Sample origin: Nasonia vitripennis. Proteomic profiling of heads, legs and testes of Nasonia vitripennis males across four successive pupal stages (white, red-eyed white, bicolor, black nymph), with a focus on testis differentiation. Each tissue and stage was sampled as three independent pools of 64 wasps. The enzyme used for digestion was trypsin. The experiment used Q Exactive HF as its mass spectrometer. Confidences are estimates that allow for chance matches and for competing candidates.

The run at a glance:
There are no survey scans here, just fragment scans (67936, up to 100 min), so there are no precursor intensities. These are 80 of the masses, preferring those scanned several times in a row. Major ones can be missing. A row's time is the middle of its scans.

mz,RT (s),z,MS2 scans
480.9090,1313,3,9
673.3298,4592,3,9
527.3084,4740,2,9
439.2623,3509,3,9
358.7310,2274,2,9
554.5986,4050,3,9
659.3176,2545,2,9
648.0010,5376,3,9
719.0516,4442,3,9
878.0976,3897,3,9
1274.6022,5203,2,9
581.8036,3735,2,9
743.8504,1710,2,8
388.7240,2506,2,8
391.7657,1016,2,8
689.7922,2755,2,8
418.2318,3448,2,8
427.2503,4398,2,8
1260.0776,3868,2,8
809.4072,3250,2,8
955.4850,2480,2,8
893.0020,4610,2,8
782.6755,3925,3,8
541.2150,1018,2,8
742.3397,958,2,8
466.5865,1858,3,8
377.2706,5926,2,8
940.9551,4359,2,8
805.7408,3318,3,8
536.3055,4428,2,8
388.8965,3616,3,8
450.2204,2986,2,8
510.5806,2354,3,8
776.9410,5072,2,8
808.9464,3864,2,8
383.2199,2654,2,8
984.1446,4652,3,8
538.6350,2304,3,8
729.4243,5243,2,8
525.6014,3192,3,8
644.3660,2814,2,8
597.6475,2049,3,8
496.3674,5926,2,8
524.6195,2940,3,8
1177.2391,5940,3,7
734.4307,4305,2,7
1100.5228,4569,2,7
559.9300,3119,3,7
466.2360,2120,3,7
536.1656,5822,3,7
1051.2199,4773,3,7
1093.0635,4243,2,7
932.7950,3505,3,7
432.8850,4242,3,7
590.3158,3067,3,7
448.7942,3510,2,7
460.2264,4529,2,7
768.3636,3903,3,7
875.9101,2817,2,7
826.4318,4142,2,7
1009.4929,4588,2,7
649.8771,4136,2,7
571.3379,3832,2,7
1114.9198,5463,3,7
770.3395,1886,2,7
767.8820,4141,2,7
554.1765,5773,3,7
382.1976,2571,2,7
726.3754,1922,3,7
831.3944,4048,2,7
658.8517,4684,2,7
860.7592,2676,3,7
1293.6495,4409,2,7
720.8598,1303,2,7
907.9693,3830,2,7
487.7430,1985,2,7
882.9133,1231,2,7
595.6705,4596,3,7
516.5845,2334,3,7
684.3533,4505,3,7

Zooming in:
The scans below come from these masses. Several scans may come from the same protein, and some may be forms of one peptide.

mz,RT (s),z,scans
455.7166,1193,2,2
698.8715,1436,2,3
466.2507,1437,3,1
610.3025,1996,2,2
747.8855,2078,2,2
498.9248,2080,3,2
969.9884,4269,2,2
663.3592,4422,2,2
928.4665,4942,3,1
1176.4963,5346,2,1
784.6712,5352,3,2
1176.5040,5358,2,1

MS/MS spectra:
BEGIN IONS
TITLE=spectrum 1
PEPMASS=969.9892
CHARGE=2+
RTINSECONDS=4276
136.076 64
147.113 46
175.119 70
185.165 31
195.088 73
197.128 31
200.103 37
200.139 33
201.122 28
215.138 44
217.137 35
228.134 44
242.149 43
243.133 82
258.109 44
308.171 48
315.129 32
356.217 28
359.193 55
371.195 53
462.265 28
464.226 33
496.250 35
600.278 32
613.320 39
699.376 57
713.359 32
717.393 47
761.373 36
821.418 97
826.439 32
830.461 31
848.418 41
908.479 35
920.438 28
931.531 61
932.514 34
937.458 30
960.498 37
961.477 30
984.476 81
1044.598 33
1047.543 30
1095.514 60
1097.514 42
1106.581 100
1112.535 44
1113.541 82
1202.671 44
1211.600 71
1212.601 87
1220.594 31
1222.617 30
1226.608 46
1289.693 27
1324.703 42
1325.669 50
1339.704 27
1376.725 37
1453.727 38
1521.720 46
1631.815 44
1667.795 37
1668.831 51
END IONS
Candidate: GHIYEILNNWPEQAVR, high
Protein: Malic enzyme (A0A7M7TDU5)
Assigned peaks: 175.119 y1, 699.376 y6, 1113.541 y9, 1339.704 y11, 1631.815 y13, 195.088 b2, 308.171 b3, 600.278 b5, 713.359 b6, 826.439 b7, 961.477 parent-NH3 2+, 136.076 imm. Y
Probably co-isolated: LELQELVQYPVEHPDK [z=2] - 147.113 y1, 243.133 b2, 356.217 b3, 359.193 y3, 496.250 y4, 613.320 b5, 821.418 y7, 984.476 y8, 1112.535 y9, 1211.600 y10, 1453.727 y12

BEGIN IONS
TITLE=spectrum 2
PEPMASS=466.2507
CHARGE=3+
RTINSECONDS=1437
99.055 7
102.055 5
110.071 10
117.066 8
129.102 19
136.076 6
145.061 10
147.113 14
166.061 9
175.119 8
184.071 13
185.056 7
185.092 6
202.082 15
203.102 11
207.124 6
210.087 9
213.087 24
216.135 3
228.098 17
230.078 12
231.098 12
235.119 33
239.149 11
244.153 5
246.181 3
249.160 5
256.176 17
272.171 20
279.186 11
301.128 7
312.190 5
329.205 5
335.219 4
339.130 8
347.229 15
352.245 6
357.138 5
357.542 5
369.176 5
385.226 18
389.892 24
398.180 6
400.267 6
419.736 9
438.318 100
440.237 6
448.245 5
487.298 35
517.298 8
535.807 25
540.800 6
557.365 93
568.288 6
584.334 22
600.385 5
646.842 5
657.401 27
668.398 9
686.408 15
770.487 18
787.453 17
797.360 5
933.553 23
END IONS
Candidate: NDPHYIGLSKPR, very high
Protein: Malic enzyme (A0A7M7TDU5)
Assigned peaks: 175.119 y1, 272.171 y2, 400.267 y3, 487.298 y4, 244.153 y4 2+, 600.385 y5, 657.401 y6, 329.205 y6 2+, 770.487 y7, 933.553 y8, 535.807 y9 2+, 357.542 y9 3+, 584.334 y10 2+, 389.892 y10 3+, 230.078 b2, 797.360 b7, 202.082 a2, 398.180 int(PHY), 568.288 int(PHYIG), 110.071 imm. H, 136.076 imm. Y

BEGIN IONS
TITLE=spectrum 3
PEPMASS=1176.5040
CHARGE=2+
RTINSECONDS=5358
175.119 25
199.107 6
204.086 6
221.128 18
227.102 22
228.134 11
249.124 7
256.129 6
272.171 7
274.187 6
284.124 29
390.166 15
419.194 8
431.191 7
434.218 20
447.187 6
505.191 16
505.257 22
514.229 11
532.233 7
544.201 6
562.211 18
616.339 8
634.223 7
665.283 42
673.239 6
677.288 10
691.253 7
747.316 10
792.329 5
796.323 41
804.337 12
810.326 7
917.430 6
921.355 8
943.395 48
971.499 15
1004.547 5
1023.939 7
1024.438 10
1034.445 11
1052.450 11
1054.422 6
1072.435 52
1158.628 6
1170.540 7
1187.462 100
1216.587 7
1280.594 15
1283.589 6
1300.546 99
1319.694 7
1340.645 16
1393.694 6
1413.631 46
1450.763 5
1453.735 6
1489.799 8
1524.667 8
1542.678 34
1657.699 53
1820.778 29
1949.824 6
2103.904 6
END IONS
Candidate: TFGPEYDELLDEFMC[Carbamidomethyl]AC[Carbamidomethyl]VR, very high
Protein: Malic enzyme (A0A7M7TDU5)
Assigned peaks: 175.119 y1, 274.187 y2, 434.218 y3, 505.257 y4, 665.283 y5, 796.323 y6, 943.395 y7, 1072.435 y8, 1187.462 y9, 1300.546 y10, 1413.631 y11, 1542.678 y12, 1657.699 y13, 1820.778 y14, 1949.824 y15, 1023.939 y16 2+, 2103.904 y17, 249.124 b2, 532.233 b5, 810.326 b7, 1052.450 b9, 1054.422 y8-H2O, 1524.667 y12-H2O, 514.229 b5-H2O, 677.288 b6-H2O, 792.329 b7-H2O, 921.355 b8-H2O, 1034.445 b9-H2O, 221.128 a2, 199.107 int(PE-CO), 227.102 int(PE), 284.124 int(GPE), 390.166 int(PEY), 431.191 int(FGPE), 447.187 int(GPEY), 505.191 int(PEYD), 747.316 int(PEYDEL), 1024.438 y16 2+ 13C

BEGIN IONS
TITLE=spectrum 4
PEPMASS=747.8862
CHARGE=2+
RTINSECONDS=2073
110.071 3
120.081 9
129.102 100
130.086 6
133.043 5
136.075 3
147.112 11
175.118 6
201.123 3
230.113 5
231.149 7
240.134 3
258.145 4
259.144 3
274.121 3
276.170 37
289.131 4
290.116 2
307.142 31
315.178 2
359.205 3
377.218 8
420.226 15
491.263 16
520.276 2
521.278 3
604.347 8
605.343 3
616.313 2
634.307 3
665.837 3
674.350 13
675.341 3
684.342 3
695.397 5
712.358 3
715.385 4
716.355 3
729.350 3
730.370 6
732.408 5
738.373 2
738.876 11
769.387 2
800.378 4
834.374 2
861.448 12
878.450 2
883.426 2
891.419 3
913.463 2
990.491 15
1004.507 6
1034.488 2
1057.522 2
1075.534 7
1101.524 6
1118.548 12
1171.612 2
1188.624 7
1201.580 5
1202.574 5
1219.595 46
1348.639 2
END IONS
Candidate: FKTQEEQLALC[Carbamidomethyl]K, very high
Protein: Malic enzyme (A0A7M7TDU5)
Assigned peaks: 147.112 y1, 307.142 y2, 420.226 y3, 491.263 y4, 604.347 y5, 732.408 y6, 861.448 y7, 990.491 y8, 1118.548 y9, 1219.595 y10, 674.350 y11 2+, 276.170 b2, 377.218 b3, 891.419 b7, 1004.507 b8, 1075.534 b9, 1188.624 b10, 129.102 y1-H2O, 130.086 y1-NH3, 289.131 y2-H2O, 290.116 y2-NH3, 715.385 y6-NH3, 1101.524 y9-NH3, 1201.580 y10-H2O, 1202.574 y10-NH3, 259.144 b2-NH3, 359.205 b3-H2O, 616.313 b5-H2O, 1057.522 b9-H2O, 738.876 parent-H2O 2+, 230.113 int(TQ), 274.121 int(LC[Carbamidomethyl]), 120.081 imm. F, 133.043 imm. C(cam)

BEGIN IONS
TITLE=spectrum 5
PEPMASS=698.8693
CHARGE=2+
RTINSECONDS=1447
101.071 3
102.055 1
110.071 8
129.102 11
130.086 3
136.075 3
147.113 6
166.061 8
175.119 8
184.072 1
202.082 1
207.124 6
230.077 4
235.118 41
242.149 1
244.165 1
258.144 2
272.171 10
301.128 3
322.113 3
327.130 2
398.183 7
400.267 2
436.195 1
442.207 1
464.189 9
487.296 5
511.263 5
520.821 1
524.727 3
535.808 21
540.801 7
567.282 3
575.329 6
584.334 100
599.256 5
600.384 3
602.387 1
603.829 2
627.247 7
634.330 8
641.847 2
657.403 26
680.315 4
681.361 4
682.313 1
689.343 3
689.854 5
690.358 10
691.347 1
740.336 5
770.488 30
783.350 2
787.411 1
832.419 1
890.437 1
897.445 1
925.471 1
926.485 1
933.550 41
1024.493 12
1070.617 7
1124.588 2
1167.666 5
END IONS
The same neutral mass as scan 2, at another charge and at about the same time. Shared peaks include that scan's y3, y4, y5, y6, y7, y8, y9 2+ and y10 2+.
Candidate: NDPHYIGLSKPR, very high
Protein: Malic enzyme (A0A7M7TDU5)
Assigned peaks: 175.119 y1, 272.171 y2, 400.267 y3, 487.296 y4, 600.384 y5, 657.403 y6, 770.488 y7, 933.550 y8, 1070.617 y9, 535.808 y9 2+, 1167.666 y10, 584.334 y10 2+, 641.847 y11 2+, 230.077 b2, 327.130 b3, 464.189 b4, 627.247 b5, 740.336 b6, 575.329 y10-H2O 2+, 202.082 a2, 436.195 a4, 599.256 a5, 690.358 parent-NH3 2+, 207.124 int(PH-CO), 235.118 int(PH), 258.144 int(GLS), 301.128 int(HY), 398.183 int(PHY), 511.263 int(PHYI), 110.071 imm. H, 136.075 imm. Y

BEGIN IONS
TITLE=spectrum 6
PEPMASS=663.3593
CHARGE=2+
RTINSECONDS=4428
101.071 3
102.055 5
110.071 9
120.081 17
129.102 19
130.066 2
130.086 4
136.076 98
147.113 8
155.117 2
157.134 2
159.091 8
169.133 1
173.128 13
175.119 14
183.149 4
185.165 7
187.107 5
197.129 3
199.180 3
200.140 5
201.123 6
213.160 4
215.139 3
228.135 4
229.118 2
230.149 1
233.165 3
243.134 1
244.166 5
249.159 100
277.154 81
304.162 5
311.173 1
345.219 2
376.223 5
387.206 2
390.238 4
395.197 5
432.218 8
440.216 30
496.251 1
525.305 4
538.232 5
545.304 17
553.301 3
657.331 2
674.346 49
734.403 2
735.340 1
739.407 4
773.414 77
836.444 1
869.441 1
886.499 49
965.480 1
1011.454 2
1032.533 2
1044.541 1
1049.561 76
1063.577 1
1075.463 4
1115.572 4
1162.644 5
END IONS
Candidate: YLYLVELQER, very high
Protein: Malic enzyme (A0A7M7TDU5)
Assigned peaks: 175.119 y1, 304.162 y2, 432.218 y3, 545.304 y4, 674.346 y5, 773.414 y6, 886.499 y7, 1049.561 y8, 1162.644 y9, 277.154 b2, 440.216 b3, 553.301 b4, 1032.533 y8-NH3, 249.159 a2, 525.305 a4, 185.165 int(LV-CO), 201.123 int(VE-CO), 213.160 int(LV), 215.139 int(EL-CO), 229.118 int(VE), 243.134 int(EL), 376.223 int(YLV), 390.238 int(LYL), 101.071 imm. Q, 102.055 imm. E, 136.076 imm. Y

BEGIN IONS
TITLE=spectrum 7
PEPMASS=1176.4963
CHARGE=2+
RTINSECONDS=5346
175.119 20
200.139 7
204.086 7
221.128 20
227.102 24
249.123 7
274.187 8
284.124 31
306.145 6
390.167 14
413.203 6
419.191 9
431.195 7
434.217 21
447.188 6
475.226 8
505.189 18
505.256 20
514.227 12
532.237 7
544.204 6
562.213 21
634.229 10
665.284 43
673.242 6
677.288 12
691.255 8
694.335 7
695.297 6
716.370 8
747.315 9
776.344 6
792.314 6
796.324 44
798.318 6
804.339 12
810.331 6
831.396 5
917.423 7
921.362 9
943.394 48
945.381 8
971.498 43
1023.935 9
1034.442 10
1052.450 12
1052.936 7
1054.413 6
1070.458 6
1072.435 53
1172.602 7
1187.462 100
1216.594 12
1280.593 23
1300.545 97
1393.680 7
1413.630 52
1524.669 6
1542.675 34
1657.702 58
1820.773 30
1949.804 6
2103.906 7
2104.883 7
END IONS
Same precursor as scan 3 and at about the same time. Shared peaks include scan 3's y9, y10, y11, y12, y13, y14, y15 and y16 2+.
Candidate: TFGPEYDELLDEFMC[Carbamidomethyl]AC[Carbamidomethyl]VR, high
Protein: Malic enzyme (A0A7M7TDU5)
Assigned peaks: 175.119 y1, 274.187 y2, 434.217 y3, 505.256 y4, 665.284 y5, 796.324 y6, 943.394 y7, 1072.435 y8, 1187.462 y9, 1300.545 y10, 1413.630 y11, 1542.675 y12, 1657.702 y13, 1820.773 y14, 1949.804 y15, 1023.935 y16 2+, 249.123 b2, 306.145 b3, 532.237 b5, 695.297 b6, 810.331 b7, 1052.450 b9, 1524.669 y12-H2O, 514.227 b5-H2O, 677.288 b6-H2O, 792.314 b7-H2O, 921.362 b8-H2O, 1034.442 b9-H2O, 221.128 a2, 227.102 int(PE), 284.124 int(GPE), 390.167 int(PEY), 431.195 int(FGPE), 447.188 int(GPEY), 505.189 int(PEYD), 747.315 int(PEYDEL)

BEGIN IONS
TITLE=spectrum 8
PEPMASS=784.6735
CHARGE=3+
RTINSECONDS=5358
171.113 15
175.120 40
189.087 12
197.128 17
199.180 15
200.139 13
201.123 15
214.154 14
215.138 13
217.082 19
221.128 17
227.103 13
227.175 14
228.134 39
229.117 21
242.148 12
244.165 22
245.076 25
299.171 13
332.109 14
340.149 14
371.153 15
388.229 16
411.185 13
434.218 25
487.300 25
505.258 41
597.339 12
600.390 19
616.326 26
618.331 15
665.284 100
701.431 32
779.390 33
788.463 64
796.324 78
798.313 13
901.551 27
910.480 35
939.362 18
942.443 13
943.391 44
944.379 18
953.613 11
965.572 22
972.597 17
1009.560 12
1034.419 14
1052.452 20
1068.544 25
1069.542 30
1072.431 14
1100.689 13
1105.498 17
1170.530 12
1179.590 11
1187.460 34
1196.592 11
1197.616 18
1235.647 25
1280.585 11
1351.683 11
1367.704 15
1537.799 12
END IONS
The same neutral mass as scan 3, in a different charge state and at about the same time. The peaks in common include that scan's y1, y3, y4, y5, y6, y7, y8 and y9.
Candidate: TFGPEYDELLDEFMC[Carbamidomethyl]AC[Carbamidomethyl]VR, very high
Protein: Malic enzyme (A0A7M7TDU5)
Assigned peaks: 175.120 y1, 434.218 y3, 505.258 y4, 665.284 y5, 796.324 y6, 943.391 y7, 1072.431 y8, 1187.460 y9, 939.362 b8, 1052.452 b9, 221.128 a2

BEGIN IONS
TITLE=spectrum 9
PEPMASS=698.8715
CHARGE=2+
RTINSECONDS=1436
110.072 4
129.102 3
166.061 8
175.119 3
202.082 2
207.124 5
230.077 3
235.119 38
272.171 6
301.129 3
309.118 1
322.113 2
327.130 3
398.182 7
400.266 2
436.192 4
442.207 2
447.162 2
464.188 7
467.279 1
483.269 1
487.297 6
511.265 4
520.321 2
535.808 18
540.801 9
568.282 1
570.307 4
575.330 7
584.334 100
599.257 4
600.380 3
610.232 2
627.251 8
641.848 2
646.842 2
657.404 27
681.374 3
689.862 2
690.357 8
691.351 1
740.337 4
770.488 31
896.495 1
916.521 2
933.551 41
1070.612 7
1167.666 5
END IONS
The same neutral mass as scan 2, at another charge and at about the same time. Shared peaks include scan 2's y3, y4, y5, y6, y7, y8, y9 2+ and y10 2+.
Candidate: NDPHYIGLSKPR, very high
Protein: Malic enzyme (A0A7M7TDU5)
Assigned peaks: 175.119 y1, 272.171 y2, 400.266 y3, 487.297 y4, 600.380 y5, 657.404 y6, 770.488 y7, 933.551 y8, 467.279 y8 2+, 1070.612 y9, 535.808 y9 2+, 1167.666 y10, 584.334 y10 2+, 641.848 y11 2+, 230.077 b2, 327.130 b3, 464.188 b4, 627.251 b5, 740.337 b6, 916.521 y8-NH3, 575.330 y10-H2O 2+, 309.118 b3-H2O, 447.162 b4-NH3, 202.082 a2, 436.192 a4, 599.257 a5, 689.862 parent-H2O 2+, 690.357 parent-NH3 2+, 207.124 int(PH-CO), 235.119 int(PH), 301.129 int(HY), 398.182 int(PHY), 511.265 int(PHYI), 681.374 int(PHYIGL), 110.072 imm. H

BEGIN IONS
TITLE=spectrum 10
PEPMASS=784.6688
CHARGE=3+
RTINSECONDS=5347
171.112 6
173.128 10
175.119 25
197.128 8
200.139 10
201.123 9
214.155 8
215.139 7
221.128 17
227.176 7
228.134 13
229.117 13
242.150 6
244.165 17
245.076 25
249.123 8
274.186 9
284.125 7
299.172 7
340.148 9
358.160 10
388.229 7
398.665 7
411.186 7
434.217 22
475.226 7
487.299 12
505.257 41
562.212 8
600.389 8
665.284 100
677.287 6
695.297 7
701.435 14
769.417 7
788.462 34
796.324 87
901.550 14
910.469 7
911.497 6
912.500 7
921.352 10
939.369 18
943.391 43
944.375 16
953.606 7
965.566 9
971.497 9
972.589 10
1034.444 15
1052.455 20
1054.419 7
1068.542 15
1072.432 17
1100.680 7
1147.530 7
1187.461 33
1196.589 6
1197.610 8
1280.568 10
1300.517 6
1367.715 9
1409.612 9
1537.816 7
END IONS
The same neutral mass as scan 7, at another charge and at about the same time. The peaks in common include that scan's y2, y3, y4, y5, y6, y7, y8 and y9.
Candidate: TFGPEYDELLDEFMC[Carbamidomethyl]AC[Carbamidomethyl]VR, very high
Protein: Malic enzyme (A0A7M7TDU5)
Assigned peaks: 175.119 y1, 274.186 y2, 434.217 y3, 505.257 y4, 665.284 y5, 796.324 y6, 398.665 y6 2+, 943.391 y7, 1072.432 y8, 1187.461 y9, 249.123 b2, 695.297 b6, 939.369 b8, 1052.455 b9, 1280.568 b11, 1409.612 b12, 1054.419 y8-H2O, 677.287 b6-H2O, 921.352 b8-H2O, 1034.444 b9-H2O, 1147.530 b10-H2O, 221.128 a2, 201.123 int(LD-CO), 227.176 int(LL), 229.117 int(LD), 245.076 int(DE), 284.125 int(GPE), 340.148 int(DEL-H2O), 358.160 int(DEL)

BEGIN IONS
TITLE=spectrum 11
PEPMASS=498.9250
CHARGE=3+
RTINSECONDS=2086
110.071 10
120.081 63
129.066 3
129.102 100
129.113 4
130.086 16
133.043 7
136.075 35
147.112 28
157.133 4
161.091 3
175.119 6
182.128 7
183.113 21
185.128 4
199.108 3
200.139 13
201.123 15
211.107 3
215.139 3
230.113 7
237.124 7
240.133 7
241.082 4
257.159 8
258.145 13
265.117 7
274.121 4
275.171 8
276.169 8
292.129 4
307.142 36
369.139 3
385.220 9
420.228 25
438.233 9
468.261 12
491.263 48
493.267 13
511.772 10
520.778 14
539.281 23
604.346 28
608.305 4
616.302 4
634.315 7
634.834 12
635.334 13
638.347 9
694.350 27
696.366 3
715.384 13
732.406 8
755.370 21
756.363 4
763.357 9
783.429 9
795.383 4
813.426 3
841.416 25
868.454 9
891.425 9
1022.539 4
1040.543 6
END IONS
Same neutral mass as scan 4, in a different charge state and at about the same time. The peaks in common include scan 4's b2, b7, y1, y2, y3, y4, y5 and y6.
Candidate: FKTQEEQLALC[Carbamidomethyl]K, very high
Protein: Malic enzyme (A0A7M7TDU5)
Assigned peaks: 147.112 y1, 307.142 y2, 420.228 y3, 491.263 y4, 604.346 y5, 732.406 y6, 276.169 b2, 634.315 b5, 763.357 b6, 891.425 b7, 129.102 y1-H2O, 130.086 y1-NH3, 715.384 y6-NH3, 616.302 b5-H2O, 120.081 imm. F, 133.043 imm. C(cam)

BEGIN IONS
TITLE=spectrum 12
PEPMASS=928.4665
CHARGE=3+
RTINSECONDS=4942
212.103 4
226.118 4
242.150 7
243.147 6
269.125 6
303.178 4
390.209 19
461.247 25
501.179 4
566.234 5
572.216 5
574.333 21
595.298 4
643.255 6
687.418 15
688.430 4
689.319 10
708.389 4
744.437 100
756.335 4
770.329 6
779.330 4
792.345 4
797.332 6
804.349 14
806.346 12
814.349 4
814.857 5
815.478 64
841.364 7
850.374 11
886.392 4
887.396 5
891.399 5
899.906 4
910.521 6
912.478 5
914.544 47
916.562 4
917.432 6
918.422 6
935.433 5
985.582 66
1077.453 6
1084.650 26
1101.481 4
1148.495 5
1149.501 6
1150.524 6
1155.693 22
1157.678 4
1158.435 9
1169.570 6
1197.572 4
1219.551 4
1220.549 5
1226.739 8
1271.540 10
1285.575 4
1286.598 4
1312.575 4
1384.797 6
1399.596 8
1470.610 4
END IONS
Candidate: NKYC[Carbamidomethyl]TFNDDIQGTAAVAVAGILASQR, very high
Protein: Malic enzyme (A0A7M7TDU5)
Assigned peaks: 303.178 y2, 390.209 y3, 461.247 y4, 574.333 y5, 687.418 y6, 744.437 y7, 815.478 y8, 914.544 y9, 985.582 y10, 1084.650 y11, 1155.693 y12, 1226.739 y13, 1384.797 y15, 243.147 b2, 566.234 b4, 814.349 b6, 1271.540 b10, 1399.596 b11, 779.330 b13 2+, 814.857 b14 2+, 850.374 b15 2+, 899.906 b16 2+, 935.433 b17 2+, 226.118 b2-NH3, 797.332 b6-NH3, 770.329 b13-H2O 2+, 806.346 b14-NH3 2+, 841.364 b15-H2O 2+, 891.399 b16-NH3 2+, 242.150 int(IQ), 572.216 int(YC[Carbamidomethyl]TF)

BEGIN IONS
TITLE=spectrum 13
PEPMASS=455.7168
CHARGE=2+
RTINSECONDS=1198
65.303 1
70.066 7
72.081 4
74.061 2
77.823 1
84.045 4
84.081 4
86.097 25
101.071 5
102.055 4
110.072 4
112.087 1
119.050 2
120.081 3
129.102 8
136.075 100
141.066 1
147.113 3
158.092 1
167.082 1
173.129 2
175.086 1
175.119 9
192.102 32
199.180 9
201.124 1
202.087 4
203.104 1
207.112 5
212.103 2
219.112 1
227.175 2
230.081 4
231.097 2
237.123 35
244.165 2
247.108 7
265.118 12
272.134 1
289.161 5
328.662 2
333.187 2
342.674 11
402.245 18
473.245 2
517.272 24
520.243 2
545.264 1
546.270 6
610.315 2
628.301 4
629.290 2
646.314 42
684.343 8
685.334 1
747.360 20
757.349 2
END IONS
Candidate: YTEDLNR, very high
Protein: Malic enzyme (A0A7M7TDU5)
Assigned peaks: 175.119 y1, 289.161 y2, 402.245 y3, 517.272 y4, 646.314 y5, 747.360 y6, 265.118 b2, 158.092 y1-NH3, 272.134 y2-NH3, 628.301 y5-H2O, 629.290 y5-NH3, 247.108 b2-H2O, 237.123 a2, 203.104 int(TE-CO), 231.097 int(TE), 74.061 imm. T, 84.045 imm. E-H2O, 86.097 imm. L/I, 102.055 imm. E, 112.087 imm. R-NH3, 136.075 imm. Y

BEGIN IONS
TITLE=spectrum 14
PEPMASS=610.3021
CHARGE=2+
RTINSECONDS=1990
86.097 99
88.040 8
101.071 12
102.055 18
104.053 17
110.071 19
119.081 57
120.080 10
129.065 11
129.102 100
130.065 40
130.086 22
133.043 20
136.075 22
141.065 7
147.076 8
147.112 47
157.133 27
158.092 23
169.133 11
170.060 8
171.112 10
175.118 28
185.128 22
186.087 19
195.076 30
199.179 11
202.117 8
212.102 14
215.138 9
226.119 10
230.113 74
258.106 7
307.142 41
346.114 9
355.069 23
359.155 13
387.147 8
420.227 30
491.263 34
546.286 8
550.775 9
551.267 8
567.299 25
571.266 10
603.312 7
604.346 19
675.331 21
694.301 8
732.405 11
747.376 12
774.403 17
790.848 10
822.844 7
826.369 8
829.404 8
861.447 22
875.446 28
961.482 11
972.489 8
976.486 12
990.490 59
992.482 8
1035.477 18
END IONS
Relative to scan 11, this peptide measures about 275.16 Da lighter. The peaks in common include scan 11's y1, y2, y3, y4, y5 and y6. Moved by the same mass: scan 11's b5 to 359.155 (b3 here).
Candidate: TQEEQLALC[Carbamidomethyl]K, very high
Protein: Malic enzyme (A0A7M7TDU5)
Assigned peaks: 147.112 y1, 307.142 y2, 420.227 y3, 491.263 y4, 604.346 y5, 732.405 y6, 861.447 y7, 990.490 y8, 230.113 b2, 359.155 b3, 129.102 y1-H2O, 130.086 y1-NH3, 550.775 y9-H2O 2+, 551.267 y9-NH3 2+, 212.102 b2-H2O, 202.117 a2, 86.097 imm. L/I, 101.071 imm. Q, 102.055 imm. E, 133.043 imm. C(cam)

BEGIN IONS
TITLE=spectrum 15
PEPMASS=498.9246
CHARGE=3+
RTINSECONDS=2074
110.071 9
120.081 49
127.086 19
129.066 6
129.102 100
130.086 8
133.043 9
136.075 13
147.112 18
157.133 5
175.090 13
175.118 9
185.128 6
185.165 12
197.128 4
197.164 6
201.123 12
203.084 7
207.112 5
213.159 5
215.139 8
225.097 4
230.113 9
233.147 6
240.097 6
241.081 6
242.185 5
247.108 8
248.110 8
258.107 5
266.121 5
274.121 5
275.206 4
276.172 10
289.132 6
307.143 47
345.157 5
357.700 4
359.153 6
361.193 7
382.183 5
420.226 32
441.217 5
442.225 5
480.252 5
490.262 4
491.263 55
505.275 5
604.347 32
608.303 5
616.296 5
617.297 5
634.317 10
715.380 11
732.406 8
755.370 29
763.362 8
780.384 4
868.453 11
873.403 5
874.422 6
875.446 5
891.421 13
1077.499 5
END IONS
Same precursor as scan 11 and at about the same time. The peaks in common include scan 11's b6, b7, y1, y2, y3, y4, y5 and y6.
Candidate: FKTQEEQLALC[Carbamidomethyl]K, very high
Protein: Malic enzyme (A0A7M7TDU5)
Assigned peaks: 147.112 y1, 307.143 y2, 420.226 y3, 491.263 y4, 604.347 y5, 732.406 y6, 276.172 b2, 505.275 b4, 634.317 b5, 763.362 b6, 382.183 b6 2+, 891.421 b7, 129.102 y1-H2O, 130.086 y1-NH3, 289.132 y2-H2O, 715.380 y6-NH3, 617.297 b5-NH3, 873.403 b7-H2O, 157.133 int(LA-CO), 185.128 int(LA), 230.113 int(TQ), 240.097 int(QE-H2O), 258.107 int(QE), 274.121 int(LC[Carbamidomethyl]), 345.157 int(ALC[Carbamidomethyl]), 359.153 int(TQE), 120.081 imm. F, 133.043 imm. C(cam)

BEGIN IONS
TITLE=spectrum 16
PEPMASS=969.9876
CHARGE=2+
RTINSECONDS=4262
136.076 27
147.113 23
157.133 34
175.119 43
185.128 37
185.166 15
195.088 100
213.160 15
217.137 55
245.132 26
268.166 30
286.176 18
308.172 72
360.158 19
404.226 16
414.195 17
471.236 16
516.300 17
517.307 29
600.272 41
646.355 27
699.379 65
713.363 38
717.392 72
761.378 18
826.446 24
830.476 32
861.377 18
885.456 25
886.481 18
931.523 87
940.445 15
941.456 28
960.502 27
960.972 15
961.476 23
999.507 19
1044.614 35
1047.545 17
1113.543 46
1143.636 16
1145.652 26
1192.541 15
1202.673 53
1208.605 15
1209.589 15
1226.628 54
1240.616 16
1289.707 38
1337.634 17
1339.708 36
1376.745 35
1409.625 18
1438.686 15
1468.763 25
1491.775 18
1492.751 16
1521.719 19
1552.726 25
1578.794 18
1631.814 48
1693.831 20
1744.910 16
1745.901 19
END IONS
The same precursor as scan 1 and at about the same time. The peaks in common include scan 1's b5, b6, b7, y1, y6, y9, y11 and y13.
Candidate: GHIYEILNNWPEQAVR, high
Protein: Malic enzyme (A0A7M7TDU5)
Assigned peaks: 175.119 y1, 699.379 y6, 885.456 y7, 999.507 y8, 1113.543 y9, 1226.628 y10, 1339.708 y11, 1468.763 y12, 1631.814 y13, 1744.910 y14, 195.088 b2, 308.172 b3, 471.236 b4, 600.272 b5, 713.363 b6, 826.446 b7, 1240.616 b10, 1208.605 y10-H2O, 961.476 parent-NH3 2+, 136.076 imm. Y, 1745.901 y14 13C
Probably co-isolated: MLDSDSSGTITIAELQTR [z=2] - 245.132 b2, 360.158 b3, 404.226 y3, 517.307 y4, 646.355 y5, 717.392 y6, 830.476 y7, 931.523 y8, 1145.652 y10, 1202.673 y11, 1289.707 y12, 1376.745 y13, 1491.775 y14, 1578.794 y15, 1693.831 y16

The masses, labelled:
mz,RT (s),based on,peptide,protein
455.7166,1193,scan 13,YTEDLNR,Malic enzyme (A0A7M7TDU5)
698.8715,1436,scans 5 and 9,NDPHYIGLSKPR,Malic enzyme (A0A7M7TDU5)
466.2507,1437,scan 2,NDPHYIGLSKPR,Malic enzyme (A0A7M7TDU5)
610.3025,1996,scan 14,TQEEQLALC[Carbamidomethyl]K,Malic enzyme (A0A7M7TDU5)
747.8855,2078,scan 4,FKTQEEQLALC[Carbamidomethyl]K,Malic enzyme (A0A7M7TDU5)
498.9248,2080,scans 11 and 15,FKTQEEQLALC[Carbamidomethyl]K,Malic enzyme (A0A7M7TDU5)
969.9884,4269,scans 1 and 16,GHIYEILNNWPEQAVR,Malic enzyme (A0A7M7TDU5)
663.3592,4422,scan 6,YLYLVELQER,Malic enzyme (A0A7M7TDU5)
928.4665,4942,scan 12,NKYC[Carbamidomethyl]TFNDDIQGTAAVAVAGILASQR,Malic enzyme (A0A7M7TDU5)
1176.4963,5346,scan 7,TFGPEYDELLDEFMC[Carbamidomethyl]AC[Carbamidomethyl]VR,Malic enzyme (A0A7M7TDU5)
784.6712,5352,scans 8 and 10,TFGPEYDELLDEFMC[Carbamidomethyl]AC[Carbamidomethyl]VR,Malic enzyme (A0A7M7TDU5)
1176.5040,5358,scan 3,TFGPEYDELLDEFMC[Carbamidomethyl]AC[Carbamidomethyl]VR,Malic enzyme (A0A7M7TDU5)

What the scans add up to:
- Scans 1, 2, 3, 4, 5, 6, 7, 8, 9, 10, 11, 12, 13, 14, 15 and 16: 8 peptides of Malic enzyme (A0A7M7TDU5). These scans cover residues 86-97, 103-119, 169-184, 242-272 and 299-324 of its 619 residues.